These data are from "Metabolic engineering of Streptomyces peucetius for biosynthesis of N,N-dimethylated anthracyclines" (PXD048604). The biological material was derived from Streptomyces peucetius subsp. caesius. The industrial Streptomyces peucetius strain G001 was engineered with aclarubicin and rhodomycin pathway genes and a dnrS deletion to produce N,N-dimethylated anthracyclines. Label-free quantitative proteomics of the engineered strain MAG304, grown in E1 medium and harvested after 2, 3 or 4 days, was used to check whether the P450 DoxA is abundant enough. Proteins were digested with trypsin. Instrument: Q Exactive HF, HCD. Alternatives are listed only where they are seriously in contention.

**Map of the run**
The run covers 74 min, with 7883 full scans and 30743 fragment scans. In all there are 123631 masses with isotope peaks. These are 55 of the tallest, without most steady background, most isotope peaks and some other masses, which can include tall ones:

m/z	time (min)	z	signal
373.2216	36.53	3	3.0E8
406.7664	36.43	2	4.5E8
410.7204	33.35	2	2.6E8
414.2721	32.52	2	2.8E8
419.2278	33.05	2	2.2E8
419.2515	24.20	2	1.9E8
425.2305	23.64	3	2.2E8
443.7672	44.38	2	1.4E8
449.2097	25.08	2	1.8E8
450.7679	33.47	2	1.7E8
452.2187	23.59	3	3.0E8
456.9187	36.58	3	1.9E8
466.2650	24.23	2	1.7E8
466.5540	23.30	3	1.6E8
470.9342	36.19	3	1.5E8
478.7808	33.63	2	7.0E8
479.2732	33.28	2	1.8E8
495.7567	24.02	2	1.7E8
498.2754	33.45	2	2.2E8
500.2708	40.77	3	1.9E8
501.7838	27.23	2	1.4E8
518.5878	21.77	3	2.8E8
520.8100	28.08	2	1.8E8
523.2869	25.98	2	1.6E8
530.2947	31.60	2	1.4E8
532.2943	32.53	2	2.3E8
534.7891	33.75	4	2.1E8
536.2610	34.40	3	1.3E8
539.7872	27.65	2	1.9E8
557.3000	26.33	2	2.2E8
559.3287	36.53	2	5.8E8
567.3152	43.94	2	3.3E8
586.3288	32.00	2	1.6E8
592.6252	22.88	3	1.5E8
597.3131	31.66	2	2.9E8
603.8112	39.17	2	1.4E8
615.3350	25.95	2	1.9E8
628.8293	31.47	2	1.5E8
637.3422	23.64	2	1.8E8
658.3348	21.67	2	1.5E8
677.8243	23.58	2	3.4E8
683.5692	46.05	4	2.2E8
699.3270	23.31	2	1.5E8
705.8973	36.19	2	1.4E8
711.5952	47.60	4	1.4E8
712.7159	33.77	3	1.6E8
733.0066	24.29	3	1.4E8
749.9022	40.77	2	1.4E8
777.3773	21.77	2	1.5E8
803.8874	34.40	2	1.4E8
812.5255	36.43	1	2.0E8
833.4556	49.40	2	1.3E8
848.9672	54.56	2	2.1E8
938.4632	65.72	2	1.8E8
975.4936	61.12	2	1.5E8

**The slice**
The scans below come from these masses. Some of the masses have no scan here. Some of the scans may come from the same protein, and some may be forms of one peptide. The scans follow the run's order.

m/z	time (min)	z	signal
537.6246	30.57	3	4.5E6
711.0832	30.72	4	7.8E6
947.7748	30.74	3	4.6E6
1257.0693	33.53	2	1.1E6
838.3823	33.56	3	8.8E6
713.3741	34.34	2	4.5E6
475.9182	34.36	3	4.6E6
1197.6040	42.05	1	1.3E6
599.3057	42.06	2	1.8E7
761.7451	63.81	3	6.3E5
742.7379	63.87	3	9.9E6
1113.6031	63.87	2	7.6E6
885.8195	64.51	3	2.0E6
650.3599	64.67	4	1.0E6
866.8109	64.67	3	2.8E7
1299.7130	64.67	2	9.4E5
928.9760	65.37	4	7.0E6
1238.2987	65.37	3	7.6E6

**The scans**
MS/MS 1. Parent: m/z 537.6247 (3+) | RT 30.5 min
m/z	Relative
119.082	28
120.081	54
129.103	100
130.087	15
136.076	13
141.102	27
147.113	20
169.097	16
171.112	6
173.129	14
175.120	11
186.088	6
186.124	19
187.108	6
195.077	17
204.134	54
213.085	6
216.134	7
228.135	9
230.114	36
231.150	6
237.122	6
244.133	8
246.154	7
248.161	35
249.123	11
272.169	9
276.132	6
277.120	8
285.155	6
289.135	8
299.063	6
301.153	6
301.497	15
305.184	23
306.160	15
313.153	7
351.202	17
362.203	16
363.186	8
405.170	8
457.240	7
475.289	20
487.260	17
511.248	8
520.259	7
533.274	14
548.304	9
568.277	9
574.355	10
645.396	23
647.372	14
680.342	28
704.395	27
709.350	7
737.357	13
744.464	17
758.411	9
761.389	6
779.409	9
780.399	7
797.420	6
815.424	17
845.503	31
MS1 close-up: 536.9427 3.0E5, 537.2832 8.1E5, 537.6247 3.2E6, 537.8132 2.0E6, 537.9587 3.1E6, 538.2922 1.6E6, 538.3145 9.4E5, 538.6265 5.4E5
Fragment assignments: 147.113: y1 +K, 248.161: y2 +T, 363.186: y3 +D, 548.304: y4 +K(cam), 647.372: y5 +V, 704.395: y6 +G, 533.274: b5, 680.342: b6 +F, 779.409: b7 +V, 129.103: y1-H2O, 130.087: y1-NH3, 815.424: y7-NH3, 230.114: b4-NH3(2+), 276.132: internal-AGF, 285.155: internal-VQG, 457.240: internal-GVK(cam)D, 120.081: immonium F
Hits:
1. KFEAGFVQGVK(cam)DTK (medium, 70%)
Source protein: BMP family ABC transporter substrate-binding protein (OGH68_22815, A0ABY6IAH3), if the peptide is right

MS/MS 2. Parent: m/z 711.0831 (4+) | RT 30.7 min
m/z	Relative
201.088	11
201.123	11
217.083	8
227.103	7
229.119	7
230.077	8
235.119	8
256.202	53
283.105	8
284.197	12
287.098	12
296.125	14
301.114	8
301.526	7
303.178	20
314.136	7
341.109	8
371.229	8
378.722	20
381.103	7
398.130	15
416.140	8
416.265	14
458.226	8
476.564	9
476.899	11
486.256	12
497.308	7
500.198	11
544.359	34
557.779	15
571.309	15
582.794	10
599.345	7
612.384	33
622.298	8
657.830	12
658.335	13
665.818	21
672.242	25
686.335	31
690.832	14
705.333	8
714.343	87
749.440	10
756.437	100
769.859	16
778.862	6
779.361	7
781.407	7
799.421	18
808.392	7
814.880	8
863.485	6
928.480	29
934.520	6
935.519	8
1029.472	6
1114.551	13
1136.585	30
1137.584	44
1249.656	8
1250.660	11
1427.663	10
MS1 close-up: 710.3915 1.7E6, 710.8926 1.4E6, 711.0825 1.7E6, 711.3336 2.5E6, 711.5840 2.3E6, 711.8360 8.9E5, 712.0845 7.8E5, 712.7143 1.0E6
Fragment assignments: 303.178: y2 +QR, 416.265: y3 +I, 544.359: y4 +K, 756.437: y6 +PD, 378.722: y6(2+), 1114.551: y10, 557.779: y10(2+), 622.298: y11(2+) +E, 665.818: y12(2+) +S, 714.343: y13(2+) +P, 476.564: y13(3+), 778.862: y14(2+) +E, 201.088: b2 +AE, 458.226: b4 +KE, 571.309: b5 +L, 686.335: b6 +D, 799.421: b7 +I, 705.333: y13-H2O(2+), 769.859: y14-H2O(2+), 781.407: b7-H2O, 201.123: internal-LD-CO, 217.083: internal-SE, 227.103: internal-EP, 229.119: internal-LD, 230.077: internal-ND, 283.105: internal-EGN-H2O, 287.098: internal-GND, 296.125: internal-EPS-H2O, 301.114: internal-EGN, 314.136: internal-EPS, 371.229: internal-KEL, 416.140: internal-EGND, 486.256: internal-KELD, 500.198: internal-PSEGE, 476.899: y13(3+) M+1, 779.361: y14(2+) M+1
Hits:
1. AEKELDIEGNDAEPSEGEGDPDKIQR (high, 99%)
Source protein: BMP family ABC transporter substrate-binding protein (OGH68_22815, A0ABY6IAH3)

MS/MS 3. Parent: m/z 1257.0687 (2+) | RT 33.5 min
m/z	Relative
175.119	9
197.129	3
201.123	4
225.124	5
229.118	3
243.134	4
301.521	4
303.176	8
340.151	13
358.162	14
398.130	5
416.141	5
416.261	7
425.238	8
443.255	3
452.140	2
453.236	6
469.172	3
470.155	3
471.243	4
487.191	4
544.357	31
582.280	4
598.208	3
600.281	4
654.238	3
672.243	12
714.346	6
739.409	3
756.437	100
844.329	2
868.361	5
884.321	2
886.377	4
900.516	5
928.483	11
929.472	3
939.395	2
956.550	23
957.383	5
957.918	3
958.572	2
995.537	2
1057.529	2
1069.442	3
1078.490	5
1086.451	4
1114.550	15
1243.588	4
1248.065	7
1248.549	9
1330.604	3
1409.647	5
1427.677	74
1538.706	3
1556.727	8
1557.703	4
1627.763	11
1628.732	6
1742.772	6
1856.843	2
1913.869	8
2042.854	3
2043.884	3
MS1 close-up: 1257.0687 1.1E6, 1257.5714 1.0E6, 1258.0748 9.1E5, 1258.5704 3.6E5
Compared with scan 2, this peptide measures about 328.18 Da lighter. Shared peaks include scan 2's y2, y3, y4, y6, y10 and y13(2+). Moved by the same mass: that scan's b5 to 243.134 (b2 here), b6 to 358.162 (b3 here), b7 to 471.243 (b4 here).
Fragment assignments: 175.119: y1 +R, 303.176: y2 +Q, 416.261: y3 +I, 544.357: y4 +K, 756.437: y6 +PD, 928.483: y8 +GD, 1057.529: y9 +E, 1114.550: y10 +G, 1243.588: y11 +E, 1330.604: y12 +S, 1427.677: y13 +P, 714.346: y13(2+), 1556.727: y14 +E, 1627.763: y15 +A, 1742.772: y16 +D, 1856.843: y17 +N, 1913.869: y18 +G, 2042.854: y19 +E, 1078.490: y20(2+) +I, 243.134: b2 +EL, 358.162: b3 +D, 471.243: b4 +I, 600.281: b5 +E, 886.377: b8 +GND, 1086.451: b10 +AE, 739.409: y6-NH3, 1409.647: y13-H2O, 1538.706: y14-H2O, 225.124: b2-H2O, 340.151: b3-H2O, 453.236: b4-H2O, 582.280: b5-H2O, 868.361: b8-H2O, 939.395: b9-H2O, 1069.442: b10-NH3, 1248.065: prec-H2O(2+), 1248.549: prec-NH3(2+), 201.123: internal-LD-CO, 229.118: internal-LD, 416.141: internal-EGND
Hits:
1. ELDIEGNDAEPSEGEGDPDKIQR (high, 99%)
Source protein: BMP family ABC transporter substrate-binding protein (OGH68_22815, A0ABY6IAH3)

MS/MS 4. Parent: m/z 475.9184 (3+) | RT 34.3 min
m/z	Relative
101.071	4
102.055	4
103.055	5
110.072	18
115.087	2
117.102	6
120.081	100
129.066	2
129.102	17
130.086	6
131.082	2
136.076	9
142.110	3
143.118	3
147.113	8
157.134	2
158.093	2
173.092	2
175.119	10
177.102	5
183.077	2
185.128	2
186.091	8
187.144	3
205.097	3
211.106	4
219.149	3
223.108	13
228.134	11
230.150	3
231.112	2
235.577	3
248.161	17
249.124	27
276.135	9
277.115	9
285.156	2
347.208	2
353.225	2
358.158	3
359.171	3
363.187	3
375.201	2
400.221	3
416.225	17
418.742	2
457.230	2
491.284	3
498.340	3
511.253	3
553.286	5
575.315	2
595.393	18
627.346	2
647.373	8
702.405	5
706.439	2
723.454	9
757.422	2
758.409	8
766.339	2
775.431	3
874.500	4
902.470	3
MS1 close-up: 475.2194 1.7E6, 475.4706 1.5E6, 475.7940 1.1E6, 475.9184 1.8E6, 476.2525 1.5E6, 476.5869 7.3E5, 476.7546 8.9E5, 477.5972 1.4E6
Fragment assignments: 147.113: y1 +K, 248.161: y2 +T, 363.187: y3 +D, 491.284: y4 +K, 647.373: y6 +GV, 775.431: y7 +Q, 874.500: y8 +V, 575.315: y11(2+) +AGF, 277.115: b2 +FE, 129.102: y1-H2O, 130.086: y1-NH3, 230.150: y2-H2O, 173.092: y3-H2O(2+), 757.422: y7-H2O, 758.409: y7-NH3, 249.124: a2, 129.066: internal-AG, 177.102: internal-GF-CO, 205.097: internal-GF, 228.134: internal-VQ, 276.135: internal-AGF, 285.156: internal-VQG, 375.201: internal-FVQ, 400.221: internal-GVKD, 101.071: immonium Q, 102.055: immonium E, 120.081: immonium F
Hits:
1. FEAGFVQGVKDTK (high, 99%)
Source protein: BMP family ABC transporter substrate-binding protein (OGH68_22815, A0ABY6IAH3)

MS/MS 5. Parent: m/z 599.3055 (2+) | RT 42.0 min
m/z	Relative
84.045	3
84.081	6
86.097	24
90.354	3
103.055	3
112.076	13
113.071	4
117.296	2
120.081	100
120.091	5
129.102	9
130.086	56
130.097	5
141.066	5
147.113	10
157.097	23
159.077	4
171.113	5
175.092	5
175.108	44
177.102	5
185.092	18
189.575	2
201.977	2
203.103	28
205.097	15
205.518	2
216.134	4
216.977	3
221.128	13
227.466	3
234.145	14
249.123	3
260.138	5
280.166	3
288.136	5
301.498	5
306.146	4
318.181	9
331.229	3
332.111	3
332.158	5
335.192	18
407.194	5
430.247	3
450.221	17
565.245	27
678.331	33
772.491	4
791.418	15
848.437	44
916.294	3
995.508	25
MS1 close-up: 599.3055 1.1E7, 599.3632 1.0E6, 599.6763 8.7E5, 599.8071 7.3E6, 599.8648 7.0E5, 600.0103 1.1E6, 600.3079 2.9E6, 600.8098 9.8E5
Fragment assignments: 147.113: y1 +K, 234.145: y2 +S, 335.192: y3 +T, 450.221: y4 +D, 565.245: y5 +D, 678.331: y6 +I, 791.418: y7 +L, 848.437: y8 +G, 995.508: y9 +F, 203.103: b2 +TT, 407.194: b4 +FG, 129.102: y1-H2O, 130.086: y1-NH3, 216.134: y2-H2O, 185.092: b2-H2O, 332.158: b3-H2O, 175.108: a2, 171.113: internal-GL, 177.102: internal-FG-CO, 205.097: internal-FG, 221.128: internal-TF-CO, 249.123: internal-TF, 288.136: internal-TFG-H2O, 306.146: internal-TFG, 318.181: internal-FGL, 332.111: internal-DDT, 84.081: immonium K-NH3, 86.097: immonium L/I, 120.081: immonium F
Hits:
1. TTFGLIDDTSK (high, 99%)
Source protein: BMP family ABC transporter substrate-binding protein (OGH68_22815, A0ABY6IAH3)

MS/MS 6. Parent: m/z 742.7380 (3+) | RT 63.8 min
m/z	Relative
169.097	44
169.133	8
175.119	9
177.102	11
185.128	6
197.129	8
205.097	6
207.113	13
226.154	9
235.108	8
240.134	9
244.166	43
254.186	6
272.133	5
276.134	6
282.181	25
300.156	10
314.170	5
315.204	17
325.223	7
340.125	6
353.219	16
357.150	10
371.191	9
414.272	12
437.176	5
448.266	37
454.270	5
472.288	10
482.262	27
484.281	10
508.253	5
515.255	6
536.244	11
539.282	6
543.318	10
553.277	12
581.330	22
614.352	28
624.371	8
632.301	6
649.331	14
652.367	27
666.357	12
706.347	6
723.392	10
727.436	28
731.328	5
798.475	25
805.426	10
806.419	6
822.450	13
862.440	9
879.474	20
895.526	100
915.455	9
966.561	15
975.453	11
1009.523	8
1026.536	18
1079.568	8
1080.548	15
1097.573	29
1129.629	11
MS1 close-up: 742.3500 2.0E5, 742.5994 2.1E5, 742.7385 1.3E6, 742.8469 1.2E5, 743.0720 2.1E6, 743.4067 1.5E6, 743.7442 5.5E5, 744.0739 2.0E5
Fragment assignments: 244.166: y2 +PK, 315.204: y3 +A, 414.272: y4 +V, 543.318: y5 +E, 614.352: y6 +A, 727.436: y7 +I, 798.475: y8 +A, 895.526: y9 +P, 448.266: y9(2+), 966.561: y10 +A, 1129.629: y11 +Y, 357.150: b4, 553.277: b6 +PV, 666.357: b7 +I, 822.450: b9 +GV, 879.474: b10 +G, 1026.536: b11 +F, 1097.573: b12 +A, 226.154: y2-H2O, 340.125: b4-NH3, 437.176: b5-NH3, 536.244: b6-NH3, 649.331: b7-NH3, 706.347: b8-NH3, 805.426: b9-NH3, 862.440: b10-NH3, 1009.523: b11-NH3, 1079.568: b12-H2O, 1080.548: b12-NH3, 169.097: internal-AP, 169.133: internal-PV-CO, 177.102: internal-GF-CO, 185.128: internal-AI, 197.129: internal-PV, 205.097: internal-GF, 207.113: internal-AY-CO, 235.108: internal-AY, 240.134: internal-APA, 276.134: internal-GFA, 282.181: internal-PAI, 300.156: internal-AEV, 314.170: internal-IAE, 353.219: internal-APAI, 371.191: internal-AEVA, 482.262: internal-PAIAE, 581.330: internal-PAIAEV
Hits:
1. AGNNPVIGVGFAYAPAIAEVAPK (high, 99%)
Source protein: BMP family ABC transporter substrate-binding protein (OGH68_22815, A0ABY6IAH3)

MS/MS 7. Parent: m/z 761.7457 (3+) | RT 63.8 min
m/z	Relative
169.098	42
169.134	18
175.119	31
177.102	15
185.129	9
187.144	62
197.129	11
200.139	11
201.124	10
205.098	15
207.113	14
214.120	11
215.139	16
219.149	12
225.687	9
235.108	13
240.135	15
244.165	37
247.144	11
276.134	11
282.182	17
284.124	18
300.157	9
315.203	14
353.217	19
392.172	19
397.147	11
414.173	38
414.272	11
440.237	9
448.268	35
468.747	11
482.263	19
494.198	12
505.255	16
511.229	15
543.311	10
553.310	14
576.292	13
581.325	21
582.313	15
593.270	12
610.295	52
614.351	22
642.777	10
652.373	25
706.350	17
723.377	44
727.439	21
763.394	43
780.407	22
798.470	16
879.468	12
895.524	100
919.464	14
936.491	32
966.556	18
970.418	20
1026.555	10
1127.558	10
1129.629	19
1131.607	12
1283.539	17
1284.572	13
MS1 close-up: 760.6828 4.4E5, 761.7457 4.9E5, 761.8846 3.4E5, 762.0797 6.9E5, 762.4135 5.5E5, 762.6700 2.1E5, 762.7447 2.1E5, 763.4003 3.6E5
Against scan 6, this peptide measures about 57.02 Da heavier. The peaks in common include scan 6's y5, y6, y7, y8, y9, y9(2+), y10 and y11. Moved by the same mass: scan 6's b4 to 414.173, b6 to 610.295, b7 to 723.377, b9 to 879.468, b10 to 936.491.
Fragment assignments: 244.165: y2 +PK, 315.203: y3 +A, 414.272: y4 +V, 543.311: y5 +E, 614.351: y6 +A, 727.439: y7 +I, 798.470: y8 +A, 895.524: y9 +P, 448.268: y9(2+), 966.556: y10 +A, 1129.629: y11 +Y, 414.173: b4, 511.229: b5 +P, 610.295: b6 +V, 723.377: b7 +I, 780.407: b8 +G, 879.468: b9 +V, 936.491: b10 +G, 397.147: b4-NH3, 494.198: b5-NH3, 593.270: b6-NH3, 706.350: b7-NH3, 919.464: b10-NH3, 169.098: internal-AP, 169.134: internal-PV-CO, 177.102: internal-GF-CO, 185.129: internal-AI, 197.129: internal-PV, 205.098: internal-GF, 207.113: internal-AY-CO, 214.120: internal-GVG, 235.108: internal-AY, 240.135: internal-APA, 276.134: internal-GFA, 282.182: internal-PAI, 300.157: internal-AEV, 353.217: internal-APAI, 482.263: internal-PAIAE, 581.325: internal-PAIAEV
Hits:
1. (cam)-AGNNPVIGVGFAYAPAIAEVAPK (medium, 70%)
Source protein: BMP family ABC transporter substrate-binding protein (OGH68_22815, A0ABY6IAH3), if the peptide is right

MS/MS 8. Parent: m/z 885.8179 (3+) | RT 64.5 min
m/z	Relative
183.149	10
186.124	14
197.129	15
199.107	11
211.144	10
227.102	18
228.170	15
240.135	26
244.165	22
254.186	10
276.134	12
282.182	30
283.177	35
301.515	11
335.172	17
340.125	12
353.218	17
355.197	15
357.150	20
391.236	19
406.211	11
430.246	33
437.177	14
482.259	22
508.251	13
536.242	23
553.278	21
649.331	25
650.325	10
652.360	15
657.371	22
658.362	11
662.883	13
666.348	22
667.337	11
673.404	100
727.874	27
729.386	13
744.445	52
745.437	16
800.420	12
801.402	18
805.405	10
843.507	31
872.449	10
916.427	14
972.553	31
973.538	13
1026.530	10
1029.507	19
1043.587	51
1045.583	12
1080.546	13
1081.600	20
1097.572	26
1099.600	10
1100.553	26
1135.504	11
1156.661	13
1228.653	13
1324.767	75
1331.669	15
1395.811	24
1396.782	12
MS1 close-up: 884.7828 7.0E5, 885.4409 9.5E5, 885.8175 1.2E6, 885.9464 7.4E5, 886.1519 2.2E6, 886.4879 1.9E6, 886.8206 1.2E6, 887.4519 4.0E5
Against scan 6, the neutral mass is about 429.24 Da heavier. The peaks in common include that scan's b4, b6, b7, b11, b12 and y2. Shifted by that mass: scan 6's y3 to 744.445 (y6 here), y4 to 843.507 (y7 here), y5 to 972.553 (y8 here), y6 to 1043.587 (y9 here), y7 to 1156.661 (y10 here).
Fragment assignments: 244.165: y2 +PK, 391.236: y3 +F, 673.404: y5 +PK(cam), 744.445: y6 +A, 843.507: y7 +V, 972.553: y8 +E, 1043.587: y9 +A, 1156.661: y10 +I, 1324.767: y12 +PA, 662.883: y12(2+), 1395.811: y13 +A, 357.150: b4, 553.278: b6 +PV, 666.348: b7 +I, 1026.530: b11, 1097.572: b12 +A, 1331.669: b14 +YA, 340.125: b4-NH3, 437.177: b5-NH3, 536.242: b6-NH3, 649.331: b7-NH3, 805.405: b9-NH3, 1080.546: b12-NH3, 197.129: internal-PV, 240.135: internal-APA, 276.134: internal-GFA, 282.182: internal-PAI, 283.177: internal-PK(cam), 353.218: internal-APAI, 430.246: internal-PK(cam)F, 482.259: internal-PAIAE
Hits:
1. AGNNPVIGVGFAYAPAIAEVAPK(cam)FPK (medium, 75%)
Source protein: BMP family ABC transporter substrate-binding protein (OGH68_22815, A0ABY6IAH3), if the peptide is right

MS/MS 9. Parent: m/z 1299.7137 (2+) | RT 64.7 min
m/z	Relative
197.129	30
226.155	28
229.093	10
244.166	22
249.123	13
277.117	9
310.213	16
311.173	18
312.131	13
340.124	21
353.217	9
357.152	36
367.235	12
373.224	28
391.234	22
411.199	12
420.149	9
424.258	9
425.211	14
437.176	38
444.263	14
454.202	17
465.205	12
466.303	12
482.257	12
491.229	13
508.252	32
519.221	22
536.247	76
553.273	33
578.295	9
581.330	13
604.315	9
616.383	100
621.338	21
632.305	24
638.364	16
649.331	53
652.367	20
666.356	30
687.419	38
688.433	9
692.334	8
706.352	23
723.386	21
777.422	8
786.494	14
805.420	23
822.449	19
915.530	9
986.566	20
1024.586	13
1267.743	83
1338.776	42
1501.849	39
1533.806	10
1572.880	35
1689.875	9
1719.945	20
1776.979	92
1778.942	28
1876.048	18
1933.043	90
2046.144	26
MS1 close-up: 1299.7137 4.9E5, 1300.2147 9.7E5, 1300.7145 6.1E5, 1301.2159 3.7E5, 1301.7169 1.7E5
Relative to scan 6, the neutral mass is about 372.22 Da heavier. The peaks in common include scan 6's b4, b6, b7, b9 and y2. Moved by the same mass: that scan's y3 to 687.419 (y6 here), y4 to 786.494 (y7 here), y5 to 915.530 (y8 here), y6 to 986.566 (y9 here), y9 to 1267.743 (y12 here).
Fragment assignments: 244.166: y2 +PK, 391.234: y3 +F, 616.383: y5 +PK, 687.419: y6 +A, 786.494: y7 +V, 915.530: y8 +E, 986.566: y9 +A, 1267.743: y12 +PAI, 1338.776: y13 +A, 1501.849: y14 +Y, 1572.880: y15 +A, 1719.945: y16 +F, 1776.979: y17 +G, 1876.048: y18 +V, 1933.043: y19 +G, 2046.144: y20 +I, 357.152: b4, 454.202: b5 +P, 553.273: b6 +V, 666.356: b7 +I, 723.386: b8 +G, 822.449: b9 +V, 226.155: y2-H2O, 373.224: y3-H2O, 340.124: b4-NH3, 437.176: b5-NH3, 536.247: b6-NH3, 649.331: b7-NH3, 706.352: b8-NH3, 805.420: b9-NH3, 638.364: a7, 197.129: internal-PV, 229.093: internal-NN, 310.213: internal-PVI, 311.173: internal-NPV, 353.217: internal-APAI, 367.235: internal-PVIG, 424.258: internal-NPVI, 444.263: internal-APKF, 466.303: internal-PVIGV, 581.330: internal-PAIAEV
Hits:
1. AGNNPVIGVGFAYAPAIAEVAPKFPK (high, 99%)
Source protein: BMP family ABC transporter substrate-binding protein (OGH68_22815, A0ABY6IAH3)

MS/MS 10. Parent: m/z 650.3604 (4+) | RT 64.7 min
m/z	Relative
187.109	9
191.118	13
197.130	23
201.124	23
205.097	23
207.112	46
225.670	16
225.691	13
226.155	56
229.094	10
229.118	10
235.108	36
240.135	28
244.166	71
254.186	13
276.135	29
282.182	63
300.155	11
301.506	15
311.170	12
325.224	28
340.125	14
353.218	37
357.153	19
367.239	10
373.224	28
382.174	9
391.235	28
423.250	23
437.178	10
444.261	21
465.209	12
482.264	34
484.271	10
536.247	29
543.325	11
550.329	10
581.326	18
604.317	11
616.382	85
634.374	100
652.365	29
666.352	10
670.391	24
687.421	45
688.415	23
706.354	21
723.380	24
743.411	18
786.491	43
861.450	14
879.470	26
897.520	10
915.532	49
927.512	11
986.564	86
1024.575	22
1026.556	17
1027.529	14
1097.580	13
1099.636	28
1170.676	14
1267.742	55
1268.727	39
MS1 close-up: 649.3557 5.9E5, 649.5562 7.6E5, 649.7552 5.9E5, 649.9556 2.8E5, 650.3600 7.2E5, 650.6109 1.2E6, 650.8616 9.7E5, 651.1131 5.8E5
Same neutral mass as scan 9, at another charge and at about the same time. Recurring here: scan 9's y2, y3, y5, y6, y7, y8, y9 and y12.
Fragment assignments: 244.166: y2 +PK, 391.235: y3 +F, 616.382: y5 +PK, 687.421: y6 +A, 786.491: y7 +V, 915.532: y8 +E, 986.564: y9 +A, 1099.636: y10 +I, 550.329: y10(2+), 1170.676: y11 +A, 1267.742: y12 +P, 634.374: y12(2+), 423.250: y12(3+), 357.153: b4, 666.352: b7 +PVI, 723.380: b8 +G, 879.470: b10 +VG, 1097.580: b12 +FA, 226.155: y2-H2O, 373.224: y3-H2O, 670.391: y6-NH3, 897.520: y8-H2O, 340.125: b4-NH3, 437.178: b5-NH3, 536.247: b6-NH3, 706.354: b8-NH3, 861.450: b10-H2O, 197.130: internal-PV, 201.124: internal-EV-CO, 205.097: internal-GF, 207.112: internal-AY-CO, 229.094: internal-NN, 229.118: internal-EV, 235.108: internal-AY, 240.135: internal-APA, 276.135: internal-GFA, 282.182: internal-PAI, 300.155: internal-AEV, 311.170: internal-NPV, 353.218: internal-APAI, 382.174: internal-FAY, 444.261: internal-APKF, 482.264: internal-PAIAE, 581.326: internal-PAIAEV
Hits:
1. AGNNPVIGVGFAYAPAIAEVAPKFPK (high, 99%)
Source protein: BMP family ABC transporter substrate-binding protein (OGH68_22815, A0ABY6IAH3)

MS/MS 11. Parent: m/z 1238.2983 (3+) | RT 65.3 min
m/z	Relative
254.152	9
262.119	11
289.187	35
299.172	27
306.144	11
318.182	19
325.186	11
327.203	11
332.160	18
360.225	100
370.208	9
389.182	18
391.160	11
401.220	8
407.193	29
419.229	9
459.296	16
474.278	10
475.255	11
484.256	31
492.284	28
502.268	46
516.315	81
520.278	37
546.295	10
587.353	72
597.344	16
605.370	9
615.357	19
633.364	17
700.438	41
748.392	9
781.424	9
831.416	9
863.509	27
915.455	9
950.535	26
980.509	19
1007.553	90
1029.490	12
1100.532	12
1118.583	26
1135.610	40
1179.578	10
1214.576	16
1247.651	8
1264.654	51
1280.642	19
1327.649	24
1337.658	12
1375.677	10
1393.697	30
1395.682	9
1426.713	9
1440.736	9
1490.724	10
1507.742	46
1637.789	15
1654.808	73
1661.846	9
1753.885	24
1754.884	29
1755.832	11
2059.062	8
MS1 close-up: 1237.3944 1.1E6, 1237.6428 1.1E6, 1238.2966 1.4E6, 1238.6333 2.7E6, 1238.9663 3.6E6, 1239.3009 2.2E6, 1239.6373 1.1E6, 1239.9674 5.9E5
Fragment assignments: 289.187: y3 +AAK, 360.225: y4 +A, 459.296: y5 +V, 516.315: y6 +G, 587.353: y7 +A, 700.438: y8 +L, 863.509: y9 +Y, 950.535: y10 +S, 1007.553: y11 +G, 1135.610: y12 +Q, 1264.654: y13 +E, 1393.697: y14 +E, 1507.742: y15 +N, 1654.808: y16 +F, 1753.885: y17 +V, 407.193: b4, 520.278: b5 +L, 633.364: b6 +I, 748.392: b7 +D, 1179.578: b11, 1280.642: b12 +T, 1337.658: b13 +G, 1661.846: b16 +PNI, 831.416: b16(2+), 980.509: b19(2+) +ANL, 2059.062: b20 +V, 1118.583: y12-NH3, 1375.677: y14-H2O, 1490.724: y15-NH3, 1637.789: y16-NH3, 332.160: b3-H2O, 389.182: b4-H2O, 502.268: b5-H2O, 615.357: b6-H2O, 915.455: b18-NH3(2+), 492.284: a5, 605.370: a6, 262.119: internal-FN, 299.172: internal-NIA, 306.144: internal-TFG, 318.182: internal-FGL, 325.186: internal-PNI, 327.203: internal-NLV, 391.160: internal-FNE, 419.229: internal-TFGL, 1754.884: y17 M+1
Hits:
1. TTFGLIDDTSKTGPNIANLVFNEEQGSYLAGVAAAK (high, 99%)
Source protein: BMP family ABC transporter substrate-binding protein (OGH68_22815, A0ABY6IAH3)

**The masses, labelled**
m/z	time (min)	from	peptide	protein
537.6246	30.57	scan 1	KFEAGFVQGVK(cam)DTK (uncertain)	BMP family ABC transporter substrate-binding protein (A0ABY6IAH3), if the peptide is right
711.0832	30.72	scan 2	AEKELDIEGNDAEPSEGEGDPDKIQR	BMP family ABC transporter substrate-binding protein (A0ABY6IAH3)
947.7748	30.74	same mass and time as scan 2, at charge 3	AEKELDIEGNDAEPSEGEGDPDKIQR	BMP family ABC transporter substrate-binding protein (A0ABY6IAH3)
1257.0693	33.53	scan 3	ELDIEGNDAEPSEGEGDPDKIQR	BMP family ABC transporter substrate-binding protein (A0ABY6IAH3)
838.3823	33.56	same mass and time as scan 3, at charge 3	ELDIEGNDAEPSEGEGDPDKIQR	BMP family ABC transporter substrate-binding protein (A0ABY6IAH3)
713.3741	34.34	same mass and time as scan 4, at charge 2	FEAGFVQGVKDTK	BMP family ABC transporter substrate-binding protein (A0ABY6IAH3)
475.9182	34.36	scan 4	FEAGFVQGVKDTK	BMP family ABC transporter substrate-binding protein (A0ABY6IAH3)
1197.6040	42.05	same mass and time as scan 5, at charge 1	TTFGLIDDTSK	BMP family ABC transporter substrate-binding protein (A0ABY6IAH3)
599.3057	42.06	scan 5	TTFGLIDDTSK	BMP family ABC transporter substrate-binding protein (A0ABY6IAH3)
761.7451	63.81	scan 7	(cam)-AGNNPVIGVGFAYAPAIAEVAPK (uncertain)	BMP family ABC transporter substrate-binding protein (A0ABY6IAH3), if the peptide is right
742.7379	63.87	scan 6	AGNNPVIGVGFAYAPAIAEVAPK	BMP family ABC transporter substrate-binding protein (A0ABY6IAH3)
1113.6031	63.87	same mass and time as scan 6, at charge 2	AGNNPVIGVGFAYAPAIAEVAPK	BMP family ABC transporter substrate-binding protein (A0ABY6IAH3)
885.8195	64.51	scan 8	AGNNPVIGVGFAYAPAIAEVAPK(cam)FPK (uncertain)	BMP family ABC transporter substrate-binding protein (A0ABY6IAH3), if the peptide is right
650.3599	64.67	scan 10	AGNNPVIGVGFAYAPAIAEVAPKFPK	BMP family ABC transporter substrate-binding protein (A0ABY6IAH3)
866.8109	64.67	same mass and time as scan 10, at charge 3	AGNNPVIGVGFAYAPAIAEVAPKFPK	BMP family ABC transporter substrate-binding protein (A0ABY6IAH3)
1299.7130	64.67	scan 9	AGNNPVIGVGFAYAPAIAEVAPKFPK	BMP family ABC transporter substrate-binding protein (A0ABY6IAH3)
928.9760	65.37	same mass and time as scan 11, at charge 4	TTFGLIDDTSKTGPNIANLVFNEEQGSYLAGVAAAK	BMP family ABC transporter substrate-binding protein (A0ABY6IAH3)
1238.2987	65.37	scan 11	TTFGLIDDTSKTGPNIANLVFNEEQGSYLAGVAAAK	BMP family ABC transporter substrate-binding protein (A0ABY6IAH3)

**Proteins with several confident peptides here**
- Scans 2, 3, 4, 5, 6, 9, 10 and 11: 7 peptides of BMP family ABC transporter substrate-binding protein (OGH68_22815, A0ABY6IAH3). These scans cover residues 67-92, 99-160 and 181-193 of its 350 residues. Scans 1, 7 and 8 may belong here too.